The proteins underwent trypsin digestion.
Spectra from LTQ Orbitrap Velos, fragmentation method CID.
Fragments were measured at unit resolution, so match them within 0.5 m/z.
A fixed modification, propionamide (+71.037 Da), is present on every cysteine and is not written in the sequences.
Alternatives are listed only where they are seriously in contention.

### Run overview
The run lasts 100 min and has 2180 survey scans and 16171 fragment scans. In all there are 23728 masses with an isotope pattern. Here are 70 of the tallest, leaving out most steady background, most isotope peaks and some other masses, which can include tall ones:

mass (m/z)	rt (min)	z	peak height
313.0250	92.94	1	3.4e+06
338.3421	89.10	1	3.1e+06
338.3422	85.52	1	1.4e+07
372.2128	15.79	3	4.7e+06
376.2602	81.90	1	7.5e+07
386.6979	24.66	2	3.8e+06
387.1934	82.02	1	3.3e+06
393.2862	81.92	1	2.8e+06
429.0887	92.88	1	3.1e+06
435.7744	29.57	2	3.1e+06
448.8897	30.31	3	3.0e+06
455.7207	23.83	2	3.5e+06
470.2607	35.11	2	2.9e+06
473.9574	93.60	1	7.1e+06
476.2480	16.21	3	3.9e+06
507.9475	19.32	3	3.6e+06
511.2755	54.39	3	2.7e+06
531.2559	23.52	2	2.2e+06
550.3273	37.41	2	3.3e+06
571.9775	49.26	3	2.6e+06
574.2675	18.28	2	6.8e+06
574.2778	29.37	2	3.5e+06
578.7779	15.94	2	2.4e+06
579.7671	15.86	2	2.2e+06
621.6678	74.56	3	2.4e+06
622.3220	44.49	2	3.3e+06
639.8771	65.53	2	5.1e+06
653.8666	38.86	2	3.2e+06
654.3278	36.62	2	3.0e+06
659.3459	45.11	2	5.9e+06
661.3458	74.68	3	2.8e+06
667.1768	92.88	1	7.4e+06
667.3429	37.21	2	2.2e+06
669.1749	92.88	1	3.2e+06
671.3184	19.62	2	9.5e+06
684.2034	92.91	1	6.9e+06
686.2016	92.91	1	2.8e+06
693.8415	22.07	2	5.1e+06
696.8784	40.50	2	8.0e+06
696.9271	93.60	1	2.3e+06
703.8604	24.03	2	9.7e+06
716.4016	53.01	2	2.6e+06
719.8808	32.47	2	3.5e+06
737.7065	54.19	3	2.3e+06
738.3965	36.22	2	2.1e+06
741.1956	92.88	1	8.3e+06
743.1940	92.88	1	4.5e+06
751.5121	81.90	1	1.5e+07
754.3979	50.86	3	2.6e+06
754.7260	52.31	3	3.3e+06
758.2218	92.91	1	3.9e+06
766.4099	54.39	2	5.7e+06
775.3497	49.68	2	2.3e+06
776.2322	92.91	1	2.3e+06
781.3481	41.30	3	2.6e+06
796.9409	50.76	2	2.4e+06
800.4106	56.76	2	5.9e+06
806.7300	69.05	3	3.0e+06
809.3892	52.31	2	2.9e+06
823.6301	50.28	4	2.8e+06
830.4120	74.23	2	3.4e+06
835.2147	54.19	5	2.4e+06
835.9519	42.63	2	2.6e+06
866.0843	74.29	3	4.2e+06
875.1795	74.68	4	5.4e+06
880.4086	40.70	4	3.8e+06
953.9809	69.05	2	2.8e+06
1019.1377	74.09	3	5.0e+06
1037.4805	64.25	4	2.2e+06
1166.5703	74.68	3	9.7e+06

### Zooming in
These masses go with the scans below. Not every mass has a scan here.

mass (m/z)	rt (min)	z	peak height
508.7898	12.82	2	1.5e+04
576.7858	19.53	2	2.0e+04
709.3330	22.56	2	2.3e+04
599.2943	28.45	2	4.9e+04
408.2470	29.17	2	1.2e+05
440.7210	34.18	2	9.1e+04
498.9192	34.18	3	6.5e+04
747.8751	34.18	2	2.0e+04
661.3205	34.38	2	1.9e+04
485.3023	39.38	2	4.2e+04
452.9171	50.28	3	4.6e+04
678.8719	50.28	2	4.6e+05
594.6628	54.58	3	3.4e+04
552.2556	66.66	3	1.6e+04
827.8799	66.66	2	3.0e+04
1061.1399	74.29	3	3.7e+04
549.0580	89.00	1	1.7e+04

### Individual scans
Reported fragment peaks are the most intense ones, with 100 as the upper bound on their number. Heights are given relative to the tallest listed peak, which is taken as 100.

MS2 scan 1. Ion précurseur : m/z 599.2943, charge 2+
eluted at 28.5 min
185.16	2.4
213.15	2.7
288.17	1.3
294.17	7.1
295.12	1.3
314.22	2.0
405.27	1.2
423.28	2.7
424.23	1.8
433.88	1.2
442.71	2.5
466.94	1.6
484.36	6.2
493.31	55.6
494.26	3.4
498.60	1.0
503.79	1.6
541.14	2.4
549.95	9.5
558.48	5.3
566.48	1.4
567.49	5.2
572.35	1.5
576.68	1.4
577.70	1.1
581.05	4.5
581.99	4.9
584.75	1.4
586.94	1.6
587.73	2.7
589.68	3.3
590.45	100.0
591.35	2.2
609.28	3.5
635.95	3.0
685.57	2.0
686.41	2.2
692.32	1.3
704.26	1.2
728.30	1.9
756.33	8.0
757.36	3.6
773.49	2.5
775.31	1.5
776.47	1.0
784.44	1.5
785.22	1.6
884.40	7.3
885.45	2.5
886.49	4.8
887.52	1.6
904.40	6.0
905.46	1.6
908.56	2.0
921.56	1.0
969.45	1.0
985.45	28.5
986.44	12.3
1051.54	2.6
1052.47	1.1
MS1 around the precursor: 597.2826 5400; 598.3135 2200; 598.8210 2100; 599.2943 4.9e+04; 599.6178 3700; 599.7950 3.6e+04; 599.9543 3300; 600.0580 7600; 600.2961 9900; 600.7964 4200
Potential peptides:
#1 VLTQM(+15.99)DAEFK [almost certain]
What each peak is: 185.16 (a2), 213.15 (b2), 294.17 (y2), 314.22 (b3), 423.28 (y3), 442.71 (y7^2), 493.31 (y8^2), 494.26 (y4), 549.95 (y9^2), 590.45 (parent-H2O^2), 609.28 (y5), 686.41 (b6-H2O), 756.33 (y6), 884.40 (y7), 885.45 (y7 13C), 886.49 (b8-H2O), 887.52 (b8-H2O 13C), 904.40 (b8), 905.46 (b8 13C), 985.45 (y8), 986.44 (y8 13C), 1051.54 (b9), 1052.47 (b9 13C)

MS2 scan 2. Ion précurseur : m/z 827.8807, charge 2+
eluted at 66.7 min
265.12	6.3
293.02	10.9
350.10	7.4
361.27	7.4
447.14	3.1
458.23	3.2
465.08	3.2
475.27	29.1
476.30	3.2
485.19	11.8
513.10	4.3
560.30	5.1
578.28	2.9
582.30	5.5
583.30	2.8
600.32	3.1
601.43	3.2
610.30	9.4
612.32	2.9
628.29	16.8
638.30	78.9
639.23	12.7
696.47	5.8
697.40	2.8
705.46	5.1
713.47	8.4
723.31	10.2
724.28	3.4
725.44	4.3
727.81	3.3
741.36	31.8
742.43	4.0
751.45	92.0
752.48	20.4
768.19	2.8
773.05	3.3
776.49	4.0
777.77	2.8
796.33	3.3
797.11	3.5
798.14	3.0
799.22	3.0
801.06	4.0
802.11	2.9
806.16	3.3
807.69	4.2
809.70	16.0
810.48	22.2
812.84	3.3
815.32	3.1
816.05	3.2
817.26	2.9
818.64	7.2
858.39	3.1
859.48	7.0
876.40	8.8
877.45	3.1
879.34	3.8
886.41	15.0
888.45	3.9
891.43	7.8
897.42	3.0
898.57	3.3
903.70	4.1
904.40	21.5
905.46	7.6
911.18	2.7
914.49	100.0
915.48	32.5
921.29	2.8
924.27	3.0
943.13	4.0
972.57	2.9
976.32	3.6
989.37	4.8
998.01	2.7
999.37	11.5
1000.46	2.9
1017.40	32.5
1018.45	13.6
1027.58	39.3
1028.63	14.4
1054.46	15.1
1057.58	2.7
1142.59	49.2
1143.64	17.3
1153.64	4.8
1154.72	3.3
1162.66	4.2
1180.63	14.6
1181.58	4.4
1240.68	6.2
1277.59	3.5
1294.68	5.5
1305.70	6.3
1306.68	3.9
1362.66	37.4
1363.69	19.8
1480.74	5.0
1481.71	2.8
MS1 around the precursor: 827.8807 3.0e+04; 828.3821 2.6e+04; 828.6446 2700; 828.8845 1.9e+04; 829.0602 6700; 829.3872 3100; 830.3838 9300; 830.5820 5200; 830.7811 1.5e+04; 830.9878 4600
Potential peptides:
#1 YEGYDLYLYNWR [almost certain]
What each peak is: 265.12 (a2), 293.02 (b2), 350.10 (b3), 361.27 (y2), 475.27 (y3), 476.30 (y3 13C), 485.19 (a4), 600.32 (a5), 610.30 (b5-H2O), 628.29 (b5), 638.30 (y4), 639.23 (y4 13C), 723.31 (b6-H2O), 724.28 (b6-H2O 13C), 741.36 (b6), 742.43 (b6 13C), 751.45 (y5), 752.48 (y5 13C), 876.40 (a7), 886.41 (b7-H2O), 897.42 (y6-NH3), 904.40 (b7), 905.46 (b7 13C), 914.49 (y6), 915.48 (y6 13C), 999.37 (b8-H2O), 1000.46 (b8-H2O 13C), 1017.40 (b8), 1018.45 (b8 13C), 1027.58 (y7), 1028.63 (y7 13C), 1142.59 (y8), 1143.64 (y8 13C), 1180.63 (b9), 1181.58 (b9 13C), 1277.59 (b10-NH3), 1294.68 (b10), 1305.70 (y9), 1306.68 (y9 13C), 1362.66 (y10), 1363.69 (y10 13C), 1480.74 (b11), 1481.71 (b11 13C)

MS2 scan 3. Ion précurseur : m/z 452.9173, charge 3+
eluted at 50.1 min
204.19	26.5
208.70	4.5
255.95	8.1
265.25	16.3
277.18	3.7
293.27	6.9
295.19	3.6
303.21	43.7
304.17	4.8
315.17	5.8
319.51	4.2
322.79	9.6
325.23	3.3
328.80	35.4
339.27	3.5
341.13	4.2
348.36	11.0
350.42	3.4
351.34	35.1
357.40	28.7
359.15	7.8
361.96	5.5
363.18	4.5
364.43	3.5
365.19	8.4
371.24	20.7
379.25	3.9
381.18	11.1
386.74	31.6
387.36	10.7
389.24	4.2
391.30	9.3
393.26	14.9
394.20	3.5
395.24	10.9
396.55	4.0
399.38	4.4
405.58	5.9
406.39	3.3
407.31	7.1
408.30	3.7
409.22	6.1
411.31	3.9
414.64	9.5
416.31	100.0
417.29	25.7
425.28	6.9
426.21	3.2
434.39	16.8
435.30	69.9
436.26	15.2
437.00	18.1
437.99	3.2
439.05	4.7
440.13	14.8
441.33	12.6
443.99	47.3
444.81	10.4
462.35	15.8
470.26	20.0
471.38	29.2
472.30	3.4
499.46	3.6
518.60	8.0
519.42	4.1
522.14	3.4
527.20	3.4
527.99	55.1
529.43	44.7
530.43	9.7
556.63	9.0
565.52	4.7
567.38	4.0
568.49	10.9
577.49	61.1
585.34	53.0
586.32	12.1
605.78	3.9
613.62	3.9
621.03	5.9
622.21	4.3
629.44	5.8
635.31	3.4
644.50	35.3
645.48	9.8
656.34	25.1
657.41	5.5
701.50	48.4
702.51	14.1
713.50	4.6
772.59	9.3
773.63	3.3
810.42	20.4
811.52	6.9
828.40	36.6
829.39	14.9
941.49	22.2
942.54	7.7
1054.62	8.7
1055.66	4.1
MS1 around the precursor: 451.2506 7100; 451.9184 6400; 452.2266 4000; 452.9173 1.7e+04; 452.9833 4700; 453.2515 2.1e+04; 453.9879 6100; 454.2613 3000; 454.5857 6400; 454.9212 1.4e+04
Potential peptides:
#1 IGAEVDAGDILVGK [almost certain]
What each peak is: 204.19 (y2), 208.70 (y4^2), 265.25 (y5^2), 303.21 (y3), 322.79 (y6^2), 328.80 (b7^2), 348.36 (b8-H2O^2), 351.34 (y7^2), 357.40 (b8^2), 371.24 (b4), 386.74 (y8^2), 414.64 (b9^2), 416.31 (y4), 417.29 (y4 13C), 443.99 (y9^2), 462.35 (b10-H2O^2), 470.26 (b5), 471.38 (b10^2), 527.99 (b11^2), 529.43 (y5), 530.43 (y5 13C), 568.49 (b12-H2O^2), 577.49 (b12^2), 585.34 (b6), 586.32 (b6 13C), 644.50 (y6), 645.48 (y6 13C), 656.34 (b7), 657.41 (b7 13C), 701.50 (y7), 702.51 (y7 13C), 713.50 (b8), 772.59 (y8), 773.63 (y8 13C), 810.42 (b9-H2O), 811.52 (b9-H2O 13C), 828.40 (b9), 829.39 (b9 13C), 941.49 (b10), 942.54 (b10 13C), 1054.62 (b11), 1055.66 (b11 13C)

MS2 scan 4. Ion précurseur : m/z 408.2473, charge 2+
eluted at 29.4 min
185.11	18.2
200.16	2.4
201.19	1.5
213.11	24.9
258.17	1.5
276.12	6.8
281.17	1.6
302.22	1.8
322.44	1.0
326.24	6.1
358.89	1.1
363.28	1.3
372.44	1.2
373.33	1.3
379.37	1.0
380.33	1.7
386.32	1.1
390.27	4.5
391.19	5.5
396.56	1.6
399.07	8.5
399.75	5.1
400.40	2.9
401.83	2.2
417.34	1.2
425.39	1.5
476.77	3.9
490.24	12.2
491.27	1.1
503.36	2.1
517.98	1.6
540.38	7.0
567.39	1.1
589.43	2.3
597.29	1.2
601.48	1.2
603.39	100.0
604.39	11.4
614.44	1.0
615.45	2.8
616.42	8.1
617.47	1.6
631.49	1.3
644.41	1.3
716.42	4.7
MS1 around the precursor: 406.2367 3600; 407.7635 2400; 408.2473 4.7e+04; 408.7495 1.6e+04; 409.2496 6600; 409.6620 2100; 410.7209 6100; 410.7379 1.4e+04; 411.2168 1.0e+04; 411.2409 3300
Potential peptides:
#1 VLLVDEK [almost certain]
What each peak is: 185.11 (a2), 213.11 (b2), 276.12 (y2), 326.24 (b3), 391.19 (y3), 399.07 (parent-H2O^2), 490.24 (y4), 491.27 (y4 13C), 540.38 (b5), 603.39 (y5), 604.39 (y5 13C), 716.42 (y6)

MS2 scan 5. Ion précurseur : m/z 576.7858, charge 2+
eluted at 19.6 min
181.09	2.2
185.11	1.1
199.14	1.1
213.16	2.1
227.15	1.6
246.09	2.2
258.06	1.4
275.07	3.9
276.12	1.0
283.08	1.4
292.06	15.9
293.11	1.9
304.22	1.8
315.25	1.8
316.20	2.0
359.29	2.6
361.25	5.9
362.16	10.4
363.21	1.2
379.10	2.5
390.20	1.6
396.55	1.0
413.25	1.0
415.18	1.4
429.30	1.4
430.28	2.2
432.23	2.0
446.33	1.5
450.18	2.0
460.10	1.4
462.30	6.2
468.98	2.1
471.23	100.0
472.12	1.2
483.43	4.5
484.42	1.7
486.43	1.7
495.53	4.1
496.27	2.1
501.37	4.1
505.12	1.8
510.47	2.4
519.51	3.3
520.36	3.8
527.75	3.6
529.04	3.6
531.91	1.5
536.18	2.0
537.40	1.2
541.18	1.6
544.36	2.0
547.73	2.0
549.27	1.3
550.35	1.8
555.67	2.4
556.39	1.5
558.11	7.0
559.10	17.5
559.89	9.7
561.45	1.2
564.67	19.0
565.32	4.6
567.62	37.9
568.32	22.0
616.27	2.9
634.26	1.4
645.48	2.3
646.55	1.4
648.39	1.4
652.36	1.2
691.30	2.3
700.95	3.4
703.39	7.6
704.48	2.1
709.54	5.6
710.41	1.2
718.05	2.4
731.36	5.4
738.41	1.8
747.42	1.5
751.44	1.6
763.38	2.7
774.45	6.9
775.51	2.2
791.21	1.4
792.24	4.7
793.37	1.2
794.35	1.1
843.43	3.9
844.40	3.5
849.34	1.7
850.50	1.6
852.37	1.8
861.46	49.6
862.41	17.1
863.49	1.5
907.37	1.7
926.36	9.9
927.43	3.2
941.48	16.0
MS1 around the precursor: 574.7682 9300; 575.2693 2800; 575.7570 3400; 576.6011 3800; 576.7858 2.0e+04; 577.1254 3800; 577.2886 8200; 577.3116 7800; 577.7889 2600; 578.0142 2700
Potential peptides:
#1 YQSASDAAIAR [almost certain]
What each peak is: 246.09 (y2), 275.07 (b2-NH3), 292.06 (b2), 359.29 (y3), 361.25 (b3-H2O), 362.16 (b3-NH3), 363.21 (b3-NH3 13C), 379.10 (b3), 430.28 (y4), 450.18 (b4), 501.37 (y5), 567.62 (parent-H2O^2), 616.27 (y6), 703.39 (y7), 704.48 (y7 13C), 774.45 (y8), 775.51 (y8 13C), 843.43 (y9-H2O), 861.46 (y9), 862.41 (y9 13C)

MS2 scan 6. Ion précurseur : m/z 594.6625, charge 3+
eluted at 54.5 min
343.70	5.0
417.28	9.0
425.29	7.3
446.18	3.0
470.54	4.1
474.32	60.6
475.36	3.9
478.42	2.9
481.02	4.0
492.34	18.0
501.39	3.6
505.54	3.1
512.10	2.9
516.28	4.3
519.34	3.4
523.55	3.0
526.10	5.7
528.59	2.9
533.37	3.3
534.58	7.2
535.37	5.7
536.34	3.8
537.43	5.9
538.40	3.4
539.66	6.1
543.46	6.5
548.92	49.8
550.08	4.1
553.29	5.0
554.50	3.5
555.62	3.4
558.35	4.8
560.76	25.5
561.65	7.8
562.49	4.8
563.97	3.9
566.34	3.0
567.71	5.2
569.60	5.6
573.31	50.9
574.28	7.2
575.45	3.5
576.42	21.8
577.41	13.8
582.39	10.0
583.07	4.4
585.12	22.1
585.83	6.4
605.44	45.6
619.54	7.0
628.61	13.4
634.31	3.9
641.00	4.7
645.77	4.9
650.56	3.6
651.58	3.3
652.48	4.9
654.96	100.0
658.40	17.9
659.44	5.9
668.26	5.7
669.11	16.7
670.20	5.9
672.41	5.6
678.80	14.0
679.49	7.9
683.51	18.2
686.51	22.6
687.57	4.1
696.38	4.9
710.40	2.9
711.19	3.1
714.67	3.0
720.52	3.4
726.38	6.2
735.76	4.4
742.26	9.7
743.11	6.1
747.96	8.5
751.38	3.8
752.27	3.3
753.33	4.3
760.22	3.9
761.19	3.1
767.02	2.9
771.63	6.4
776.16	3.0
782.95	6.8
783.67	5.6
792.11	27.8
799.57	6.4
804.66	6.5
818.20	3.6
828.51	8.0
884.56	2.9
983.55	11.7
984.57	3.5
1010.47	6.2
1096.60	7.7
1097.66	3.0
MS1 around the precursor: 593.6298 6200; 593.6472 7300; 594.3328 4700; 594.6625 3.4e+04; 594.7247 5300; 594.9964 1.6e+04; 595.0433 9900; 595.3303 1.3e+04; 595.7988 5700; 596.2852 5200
Potential peptides:
#1 SALREDPDVILVGELR [almost certain]
What each peak is: 417.28 (y3), 474.32 (y4), 475.36 (y4 13C), 492.34 (b9^2), 548.92 (b10^2), 573.31 (y5), 574.28 (y5 13C), 605.44 (b11^2), 654.96 (b12^2), 669.11 (y12-H2O^2), 672.41 (b6), 683.51 (b13^2), 686.51 (y6), 687.57 (y6 13C), 747.96 (b14^2), 799.57 (y7), 884.56 (b8), 983.55 (b9), 984.57 (b9 13C), 1096.60 (b10), 1097.66 (b10 13C)

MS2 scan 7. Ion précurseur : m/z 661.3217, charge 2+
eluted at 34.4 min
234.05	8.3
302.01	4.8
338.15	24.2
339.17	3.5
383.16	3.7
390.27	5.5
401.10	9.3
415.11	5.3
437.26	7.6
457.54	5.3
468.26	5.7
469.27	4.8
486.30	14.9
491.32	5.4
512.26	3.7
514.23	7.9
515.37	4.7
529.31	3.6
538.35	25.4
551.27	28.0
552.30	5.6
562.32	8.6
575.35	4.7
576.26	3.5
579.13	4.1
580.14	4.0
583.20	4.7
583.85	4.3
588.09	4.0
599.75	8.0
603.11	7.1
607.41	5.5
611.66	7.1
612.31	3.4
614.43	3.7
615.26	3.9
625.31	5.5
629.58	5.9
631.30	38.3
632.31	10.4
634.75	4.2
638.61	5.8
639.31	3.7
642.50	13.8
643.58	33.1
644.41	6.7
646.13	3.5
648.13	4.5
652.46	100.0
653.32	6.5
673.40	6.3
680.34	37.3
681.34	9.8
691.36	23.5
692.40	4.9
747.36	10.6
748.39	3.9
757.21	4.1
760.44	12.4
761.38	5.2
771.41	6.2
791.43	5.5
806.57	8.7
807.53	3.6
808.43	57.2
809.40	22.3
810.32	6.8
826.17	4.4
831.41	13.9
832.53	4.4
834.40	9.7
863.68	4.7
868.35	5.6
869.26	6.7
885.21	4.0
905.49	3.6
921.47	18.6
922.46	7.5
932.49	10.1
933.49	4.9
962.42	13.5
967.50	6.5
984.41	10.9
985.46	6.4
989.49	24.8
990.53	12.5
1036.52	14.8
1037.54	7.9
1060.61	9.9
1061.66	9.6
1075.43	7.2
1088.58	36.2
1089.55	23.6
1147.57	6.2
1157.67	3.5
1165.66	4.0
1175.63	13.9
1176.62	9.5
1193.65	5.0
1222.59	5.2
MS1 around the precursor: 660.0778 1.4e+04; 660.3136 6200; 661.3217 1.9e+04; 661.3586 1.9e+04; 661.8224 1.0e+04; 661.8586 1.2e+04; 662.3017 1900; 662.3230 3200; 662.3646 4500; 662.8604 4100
Potential peptides:
#1 VGEDLQENVYR [almost certain]
What each peak is: 338.15 (y2), 383.16 (b4-H2O), 401.10 (b4), 437.26 (y3), 486.30 (a5), 514.23 (b5), 551.27 (y4), 552.30 (y4 13C), 625.31 (b6-NH3), 652.46 (parent-H2O^2), 680.34 (y5), 681.34 (y5 13C), 771.41 (b7), 791.43 (y6-NH3), 808.43 (y6), 809.40 (y6 13C), 868.35 (b8-NH3), 921.47 (y7), 922.46 (y7 13C), 967.50 (b9-NH3), 984.41 (b9), 985.46 (b9 13C), 1036.52 (y8), 1037.54 (y8 13C), 1222.59 (y10)

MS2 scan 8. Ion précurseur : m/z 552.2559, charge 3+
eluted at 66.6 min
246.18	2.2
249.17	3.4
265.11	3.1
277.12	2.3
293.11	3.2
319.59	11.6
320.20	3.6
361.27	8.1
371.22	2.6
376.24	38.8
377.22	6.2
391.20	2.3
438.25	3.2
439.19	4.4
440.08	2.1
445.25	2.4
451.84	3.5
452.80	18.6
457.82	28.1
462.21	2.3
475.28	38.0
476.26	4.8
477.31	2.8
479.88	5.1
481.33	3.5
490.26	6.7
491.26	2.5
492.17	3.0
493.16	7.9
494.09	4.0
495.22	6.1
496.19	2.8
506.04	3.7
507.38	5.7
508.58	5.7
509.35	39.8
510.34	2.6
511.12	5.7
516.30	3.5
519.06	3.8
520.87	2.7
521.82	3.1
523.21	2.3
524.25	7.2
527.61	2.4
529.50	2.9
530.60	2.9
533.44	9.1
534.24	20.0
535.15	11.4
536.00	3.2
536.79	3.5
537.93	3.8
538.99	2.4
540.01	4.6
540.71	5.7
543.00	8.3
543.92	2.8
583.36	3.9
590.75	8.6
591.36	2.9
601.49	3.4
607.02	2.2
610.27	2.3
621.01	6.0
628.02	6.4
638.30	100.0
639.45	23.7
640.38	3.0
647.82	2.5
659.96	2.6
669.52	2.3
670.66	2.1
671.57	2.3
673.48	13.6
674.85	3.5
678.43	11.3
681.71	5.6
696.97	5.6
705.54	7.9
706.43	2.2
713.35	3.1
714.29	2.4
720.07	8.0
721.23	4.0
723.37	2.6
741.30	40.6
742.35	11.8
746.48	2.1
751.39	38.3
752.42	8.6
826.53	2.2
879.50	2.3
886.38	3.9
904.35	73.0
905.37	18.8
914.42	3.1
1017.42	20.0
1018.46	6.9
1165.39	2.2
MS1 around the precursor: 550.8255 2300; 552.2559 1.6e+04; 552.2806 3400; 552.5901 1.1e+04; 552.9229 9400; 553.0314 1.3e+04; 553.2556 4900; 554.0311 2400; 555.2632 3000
The same neutral mass as scan 2, in a different charge state and at about the same time. The peaks in common include that scan's b6, b7, b8, y2, y3, y4, y5 and y6.
Potential peptides:
#1 YEGYDLYLYNWR [almost certain]
What each peak is: 265.11 (a2), 293.11 (b2), 319.59 (y4^2), 361.27 (y2), 376.24 (y5^2), 452.80 (b7^2), 457.82 (y6^2), 475.28 (y3), 476.26 (y3 13C), 495.22 (b4-H2O), 509.35 (b8^2), 590.75 (b9^2), 638.30 (y4), 639.45 (y4 13C), 741.30 (b6), 742.35 (b6 13C), 751.39 (y5), 752.42 (y5 13C), 904.35 (b7), 905.37 (b7 13C), 914.42 (y6), 1017.42 (b8), 1018.46 (b8 13C)

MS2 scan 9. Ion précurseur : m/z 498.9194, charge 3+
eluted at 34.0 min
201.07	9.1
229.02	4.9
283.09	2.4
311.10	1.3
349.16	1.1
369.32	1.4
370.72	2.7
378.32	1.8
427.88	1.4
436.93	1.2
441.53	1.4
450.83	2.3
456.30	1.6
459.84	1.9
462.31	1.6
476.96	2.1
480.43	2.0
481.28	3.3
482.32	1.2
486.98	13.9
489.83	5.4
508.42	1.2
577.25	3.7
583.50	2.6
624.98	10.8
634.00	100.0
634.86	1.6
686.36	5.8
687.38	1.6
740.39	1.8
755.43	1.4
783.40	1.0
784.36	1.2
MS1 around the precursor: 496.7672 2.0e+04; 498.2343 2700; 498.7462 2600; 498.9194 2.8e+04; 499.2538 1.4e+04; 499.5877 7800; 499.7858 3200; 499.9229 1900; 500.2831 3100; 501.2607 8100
Potential peptides:
#1 DITRPATYDISDK [almost certain]
What each peak is: 201.07 (a2), 229.02 (b2), 370.72 (y6^2), 450.83 (b8-H2O^2), 577.25 (y5), 624.98 (y11-H2O^2), 634.00 (y11^2), 740.39 (y6), 755.43 (b7)

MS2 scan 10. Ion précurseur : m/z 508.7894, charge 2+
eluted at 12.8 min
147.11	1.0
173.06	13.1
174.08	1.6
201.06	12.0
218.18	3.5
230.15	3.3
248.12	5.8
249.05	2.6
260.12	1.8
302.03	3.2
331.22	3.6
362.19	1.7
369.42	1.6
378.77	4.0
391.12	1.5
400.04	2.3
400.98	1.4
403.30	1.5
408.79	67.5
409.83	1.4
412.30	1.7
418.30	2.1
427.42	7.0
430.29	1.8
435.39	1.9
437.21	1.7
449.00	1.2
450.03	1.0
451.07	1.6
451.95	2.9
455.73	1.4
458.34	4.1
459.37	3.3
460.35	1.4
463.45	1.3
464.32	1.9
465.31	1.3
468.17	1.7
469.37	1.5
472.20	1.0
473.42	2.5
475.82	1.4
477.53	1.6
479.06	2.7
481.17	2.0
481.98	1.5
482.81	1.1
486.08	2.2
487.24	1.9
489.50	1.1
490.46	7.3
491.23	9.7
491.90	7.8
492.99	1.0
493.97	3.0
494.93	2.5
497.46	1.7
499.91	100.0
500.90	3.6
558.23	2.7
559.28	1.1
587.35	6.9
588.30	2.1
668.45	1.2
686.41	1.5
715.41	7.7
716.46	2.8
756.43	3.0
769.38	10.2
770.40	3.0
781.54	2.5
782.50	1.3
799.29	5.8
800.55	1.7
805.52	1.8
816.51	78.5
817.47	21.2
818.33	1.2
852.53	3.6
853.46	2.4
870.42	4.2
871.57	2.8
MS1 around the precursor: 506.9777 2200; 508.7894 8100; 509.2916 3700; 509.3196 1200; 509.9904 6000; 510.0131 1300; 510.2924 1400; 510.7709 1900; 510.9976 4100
Potential peptides:
#1 TVTQQQLAK [almost certain]
What each peak is: 173.06 (a2), 201.06 (b2), 218.18 (y2), 230.15 (y4^2), 302.03 (b3), 331.22 (y3), 408.79 (y7^2), 458.34 (y8^2), 499.91 (parent-H2O^2), 558.23 (b5), 559.28 (b5 13C), 587.35 (y5), 588.30 (y5 13C), 715.41 (y6), 716.46 (y6 13C), 816.51 (y7), 817.47 (y7 13C), 852.53 (b8-H2O), 870.42 (b8), 871.57 (b8 13C)

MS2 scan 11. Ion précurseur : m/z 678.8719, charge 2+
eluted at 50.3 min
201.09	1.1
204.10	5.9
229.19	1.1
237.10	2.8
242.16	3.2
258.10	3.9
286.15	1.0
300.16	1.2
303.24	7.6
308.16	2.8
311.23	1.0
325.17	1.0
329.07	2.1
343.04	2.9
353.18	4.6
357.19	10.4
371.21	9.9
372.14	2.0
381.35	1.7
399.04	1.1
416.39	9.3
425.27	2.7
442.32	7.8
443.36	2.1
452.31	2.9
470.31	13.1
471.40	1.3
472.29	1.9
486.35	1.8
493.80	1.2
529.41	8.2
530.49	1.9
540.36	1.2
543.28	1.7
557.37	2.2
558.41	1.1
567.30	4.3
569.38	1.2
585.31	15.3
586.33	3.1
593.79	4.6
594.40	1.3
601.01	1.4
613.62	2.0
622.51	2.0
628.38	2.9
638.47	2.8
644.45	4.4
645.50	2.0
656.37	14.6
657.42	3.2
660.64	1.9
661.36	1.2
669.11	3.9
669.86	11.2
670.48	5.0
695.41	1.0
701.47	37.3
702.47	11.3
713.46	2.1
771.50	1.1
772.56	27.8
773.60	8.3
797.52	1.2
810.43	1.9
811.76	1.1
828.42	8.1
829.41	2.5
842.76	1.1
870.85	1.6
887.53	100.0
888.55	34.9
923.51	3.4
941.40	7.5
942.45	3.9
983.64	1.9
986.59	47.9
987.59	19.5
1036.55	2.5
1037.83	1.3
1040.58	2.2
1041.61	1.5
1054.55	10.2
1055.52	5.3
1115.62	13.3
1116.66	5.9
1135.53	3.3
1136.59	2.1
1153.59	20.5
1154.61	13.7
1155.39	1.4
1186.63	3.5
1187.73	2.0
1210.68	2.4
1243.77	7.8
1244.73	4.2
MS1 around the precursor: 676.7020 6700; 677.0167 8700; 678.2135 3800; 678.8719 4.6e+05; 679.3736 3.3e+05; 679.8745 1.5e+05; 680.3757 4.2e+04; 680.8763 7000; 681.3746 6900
Same neutral mass as scan 3, at another charge and at about the same time. Recurring here: scan 3's b11, y2, y3, y4, y5, y6, y7 and y8.
Potential peptides:
#1 IGAEVDAGDILVGK [almost certain]
What each peak is: 204.10 (y2), 242.16 (b3), 303.24 (y3), 353.18 (b4-H2O), 371.21 (b4), 372.14 (b4 13C), 416.39 (y4), 442.32 (a5), 452.31 (b5-H2O), 470.31 (b5), 471.40 (b5 13C), 529.41 (y5), 530.49 (y5 13C), 557.37 (a6), 567.30 (b6-H2O), 585.31 (b6), 586.33 (b6 13C), 622.51 (y13^2), 628.38 (a7), 638.47 (b7-H2O), 644.45 (y6), 645.50 (y6 13C), 656.37 (b7), 657.42 (b7 13C), 669.86 (parent-H2O^2), 701.47 (y7), 702.47 (y7 13C), 713.46 (b8), 772.56 (y8), 773.60 (y8 13C), 828.42 (b9), 829.41 (b9 13C), 887.53 (y9), 888.55 (y9 13C), 923.51 (b10-H2O), 941.40 (b10), 942.45 (b10 13C), 986.59 (y10), 987.59 (y10 13C), 1036.55 (b11-H2O), 1054.55 (b11), 1055.52 (b11 13C), 1115.62 (y11), 1116.66 (y11 13C), 1153.59 (b12), 1154.61 (b12 13C), 1186.63 (y12), 1187.73 (y12 13C), 1210.68 (b13), 1243.77 (y13), 1244.73 (y13 13C)

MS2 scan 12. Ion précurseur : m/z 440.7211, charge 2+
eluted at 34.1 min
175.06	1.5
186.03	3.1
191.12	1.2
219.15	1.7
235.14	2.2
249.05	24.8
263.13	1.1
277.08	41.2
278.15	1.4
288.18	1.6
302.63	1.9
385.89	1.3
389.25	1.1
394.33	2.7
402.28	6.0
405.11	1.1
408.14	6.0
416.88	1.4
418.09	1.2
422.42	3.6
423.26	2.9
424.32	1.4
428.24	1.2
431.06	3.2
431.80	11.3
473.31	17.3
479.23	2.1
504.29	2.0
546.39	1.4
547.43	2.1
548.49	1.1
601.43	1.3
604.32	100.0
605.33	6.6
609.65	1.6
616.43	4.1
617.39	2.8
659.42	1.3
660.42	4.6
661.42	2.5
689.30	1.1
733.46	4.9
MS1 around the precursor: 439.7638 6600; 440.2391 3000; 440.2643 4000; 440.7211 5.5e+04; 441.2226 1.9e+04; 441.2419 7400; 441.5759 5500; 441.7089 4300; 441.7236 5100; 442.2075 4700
Potential peptides:
#1 FEMANIR [almost certain]
What each peak is: 249.05 (a2), 277.08 (b2), 402.28 (y3), 408.14 (b3), 431.80 (parent-H2O^2), 473.31 (y4), 479.23 (b4), 604.32 (y5), 605.33 (y5 13C), 733.46 (y6)

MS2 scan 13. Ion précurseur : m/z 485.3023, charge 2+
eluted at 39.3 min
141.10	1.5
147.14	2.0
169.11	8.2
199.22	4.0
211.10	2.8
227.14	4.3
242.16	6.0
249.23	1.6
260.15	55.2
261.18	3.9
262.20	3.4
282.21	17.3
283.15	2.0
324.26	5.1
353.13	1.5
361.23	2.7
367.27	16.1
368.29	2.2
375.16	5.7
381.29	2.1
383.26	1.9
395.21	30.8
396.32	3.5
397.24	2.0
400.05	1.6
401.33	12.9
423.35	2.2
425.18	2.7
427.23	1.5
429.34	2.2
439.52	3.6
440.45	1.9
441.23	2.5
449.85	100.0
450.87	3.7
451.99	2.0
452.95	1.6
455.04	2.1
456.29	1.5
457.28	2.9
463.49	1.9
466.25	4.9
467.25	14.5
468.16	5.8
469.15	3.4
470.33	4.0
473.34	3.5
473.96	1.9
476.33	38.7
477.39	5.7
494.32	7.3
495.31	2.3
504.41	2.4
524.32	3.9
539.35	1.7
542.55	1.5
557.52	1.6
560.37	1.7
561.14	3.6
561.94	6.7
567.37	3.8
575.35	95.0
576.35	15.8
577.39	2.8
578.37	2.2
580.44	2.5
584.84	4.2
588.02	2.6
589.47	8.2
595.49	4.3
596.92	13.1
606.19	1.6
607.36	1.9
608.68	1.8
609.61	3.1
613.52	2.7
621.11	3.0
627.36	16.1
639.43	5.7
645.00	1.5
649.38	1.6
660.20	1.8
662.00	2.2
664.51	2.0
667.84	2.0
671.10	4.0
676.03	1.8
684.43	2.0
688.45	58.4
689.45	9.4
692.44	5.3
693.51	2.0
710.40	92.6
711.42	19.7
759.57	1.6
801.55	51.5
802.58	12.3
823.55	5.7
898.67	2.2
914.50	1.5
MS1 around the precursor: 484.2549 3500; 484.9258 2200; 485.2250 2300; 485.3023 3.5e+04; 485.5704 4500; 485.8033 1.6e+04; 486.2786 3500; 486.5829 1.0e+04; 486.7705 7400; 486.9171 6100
Potential peptides:
#1 APLIVTDIK [almost certain]
What each peak is: 169.11 (b2), 242.16 (y2-H2O), 260.15 (y2), 282.21 (b3), 367.27 (a4), 375.16 (y3), 395.21 (b4), 396.32 (b4 13C), 401.33 (y7^2), 449.85 (y8^2), 494.32 (b5), 495.31 (b5 13C), 567.37 (a6), 575.35 (y5), 576.35 (y5 13C), 595.49 (b6), 688.45 (y6), 689.45 (y6 13C), 692.44 (b7-H2O), 693.51 (b7-H2O 13C), 710.40 (b7), 711.42 (b7 13C), 801.55 (y7), 802.58 (y7 13C), 823.55 (b8), 898.67 (y8)

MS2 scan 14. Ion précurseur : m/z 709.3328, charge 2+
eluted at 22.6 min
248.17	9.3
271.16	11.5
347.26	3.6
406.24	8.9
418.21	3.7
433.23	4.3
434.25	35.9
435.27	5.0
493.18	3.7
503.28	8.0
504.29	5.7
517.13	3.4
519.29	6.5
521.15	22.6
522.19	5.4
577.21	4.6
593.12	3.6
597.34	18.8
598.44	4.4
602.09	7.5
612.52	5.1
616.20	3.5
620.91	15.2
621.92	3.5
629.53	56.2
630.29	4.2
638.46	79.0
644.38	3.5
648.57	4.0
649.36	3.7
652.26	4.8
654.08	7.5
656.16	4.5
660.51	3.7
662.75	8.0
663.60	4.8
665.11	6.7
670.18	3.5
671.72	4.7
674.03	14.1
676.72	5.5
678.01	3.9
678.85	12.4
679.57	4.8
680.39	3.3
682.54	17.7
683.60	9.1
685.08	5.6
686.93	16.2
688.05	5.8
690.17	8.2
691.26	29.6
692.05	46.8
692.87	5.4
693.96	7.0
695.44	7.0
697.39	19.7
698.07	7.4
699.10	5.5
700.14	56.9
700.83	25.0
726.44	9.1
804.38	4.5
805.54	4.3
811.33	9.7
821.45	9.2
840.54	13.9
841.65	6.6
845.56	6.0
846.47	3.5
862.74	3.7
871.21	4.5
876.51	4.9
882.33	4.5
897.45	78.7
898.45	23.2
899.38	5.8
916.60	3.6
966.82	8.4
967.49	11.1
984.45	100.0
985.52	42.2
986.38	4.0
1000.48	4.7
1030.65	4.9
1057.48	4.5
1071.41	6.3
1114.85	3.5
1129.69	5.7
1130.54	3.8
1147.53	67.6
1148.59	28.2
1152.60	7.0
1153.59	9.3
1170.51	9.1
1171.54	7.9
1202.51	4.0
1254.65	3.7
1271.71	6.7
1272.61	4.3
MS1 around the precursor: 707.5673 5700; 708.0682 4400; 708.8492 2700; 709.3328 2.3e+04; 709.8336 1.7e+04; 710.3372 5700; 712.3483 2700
Potential peptides:
#1 AAQYSGNEYSVTK [almost certain]
What each peak is: 248.17 (y2), 271.16 (b3), 347.26 (y3), 406.24 (a4), 434.25 (y4 or b4), 503.28 (b5-H2O), 521.15 (b5), 522.19 (b5 13C), 597.34 (y5), 598.44 (y5 13C), 629.53 (y11-H2O^2), 638.46 (y11^2), 674.03 (y12^2), 700.14 (parent-H2O^2), 726.44 (y6), 804.38 (b8-NH3), 821.45 (b8), 840.54 (y7), 841.65 (y7 13C), 897.45 (y8), 898.45 (y8 13C), 967.49 (y9-NH3 or b9-NH3), 984.45 (y9), 985.52 (y9 13C), 1071.41 (b10), 1147.53 (y10), 1148.59 (y10 13C), 1152.60 (b11-H2O), 1153.59 (b11-NH3), 1170.51 (b11), 1171.54 (b11 13C), 1271.71 (b12), 1272.61 (b12 13C)

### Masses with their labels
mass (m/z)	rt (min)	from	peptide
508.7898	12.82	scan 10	TVTQQQLAK
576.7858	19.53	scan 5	YQSASDAAIAR
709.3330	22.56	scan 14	AAQYSGNEYSVTK
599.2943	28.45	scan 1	VLTQM(+15.99)DAEFK
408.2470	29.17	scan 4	VLLVDEK
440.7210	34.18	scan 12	FEMANIR
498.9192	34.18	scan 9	DITRPATYDISDK
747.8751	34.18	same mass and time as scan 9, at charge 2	DITRPATYDISDK
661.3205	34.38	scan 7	VGEDLQENVYR
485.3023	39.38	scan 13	APLIVTDIK
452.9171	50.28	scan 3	IGAEVDAGDILVGK
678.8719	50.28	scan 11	IGAEVDAGDILVGK
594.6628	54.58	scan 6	SALREDPDVILVGELR
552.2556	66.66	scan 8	YEGYDLYLYNWR
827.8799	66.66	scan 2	YEGYDLYLYNWR
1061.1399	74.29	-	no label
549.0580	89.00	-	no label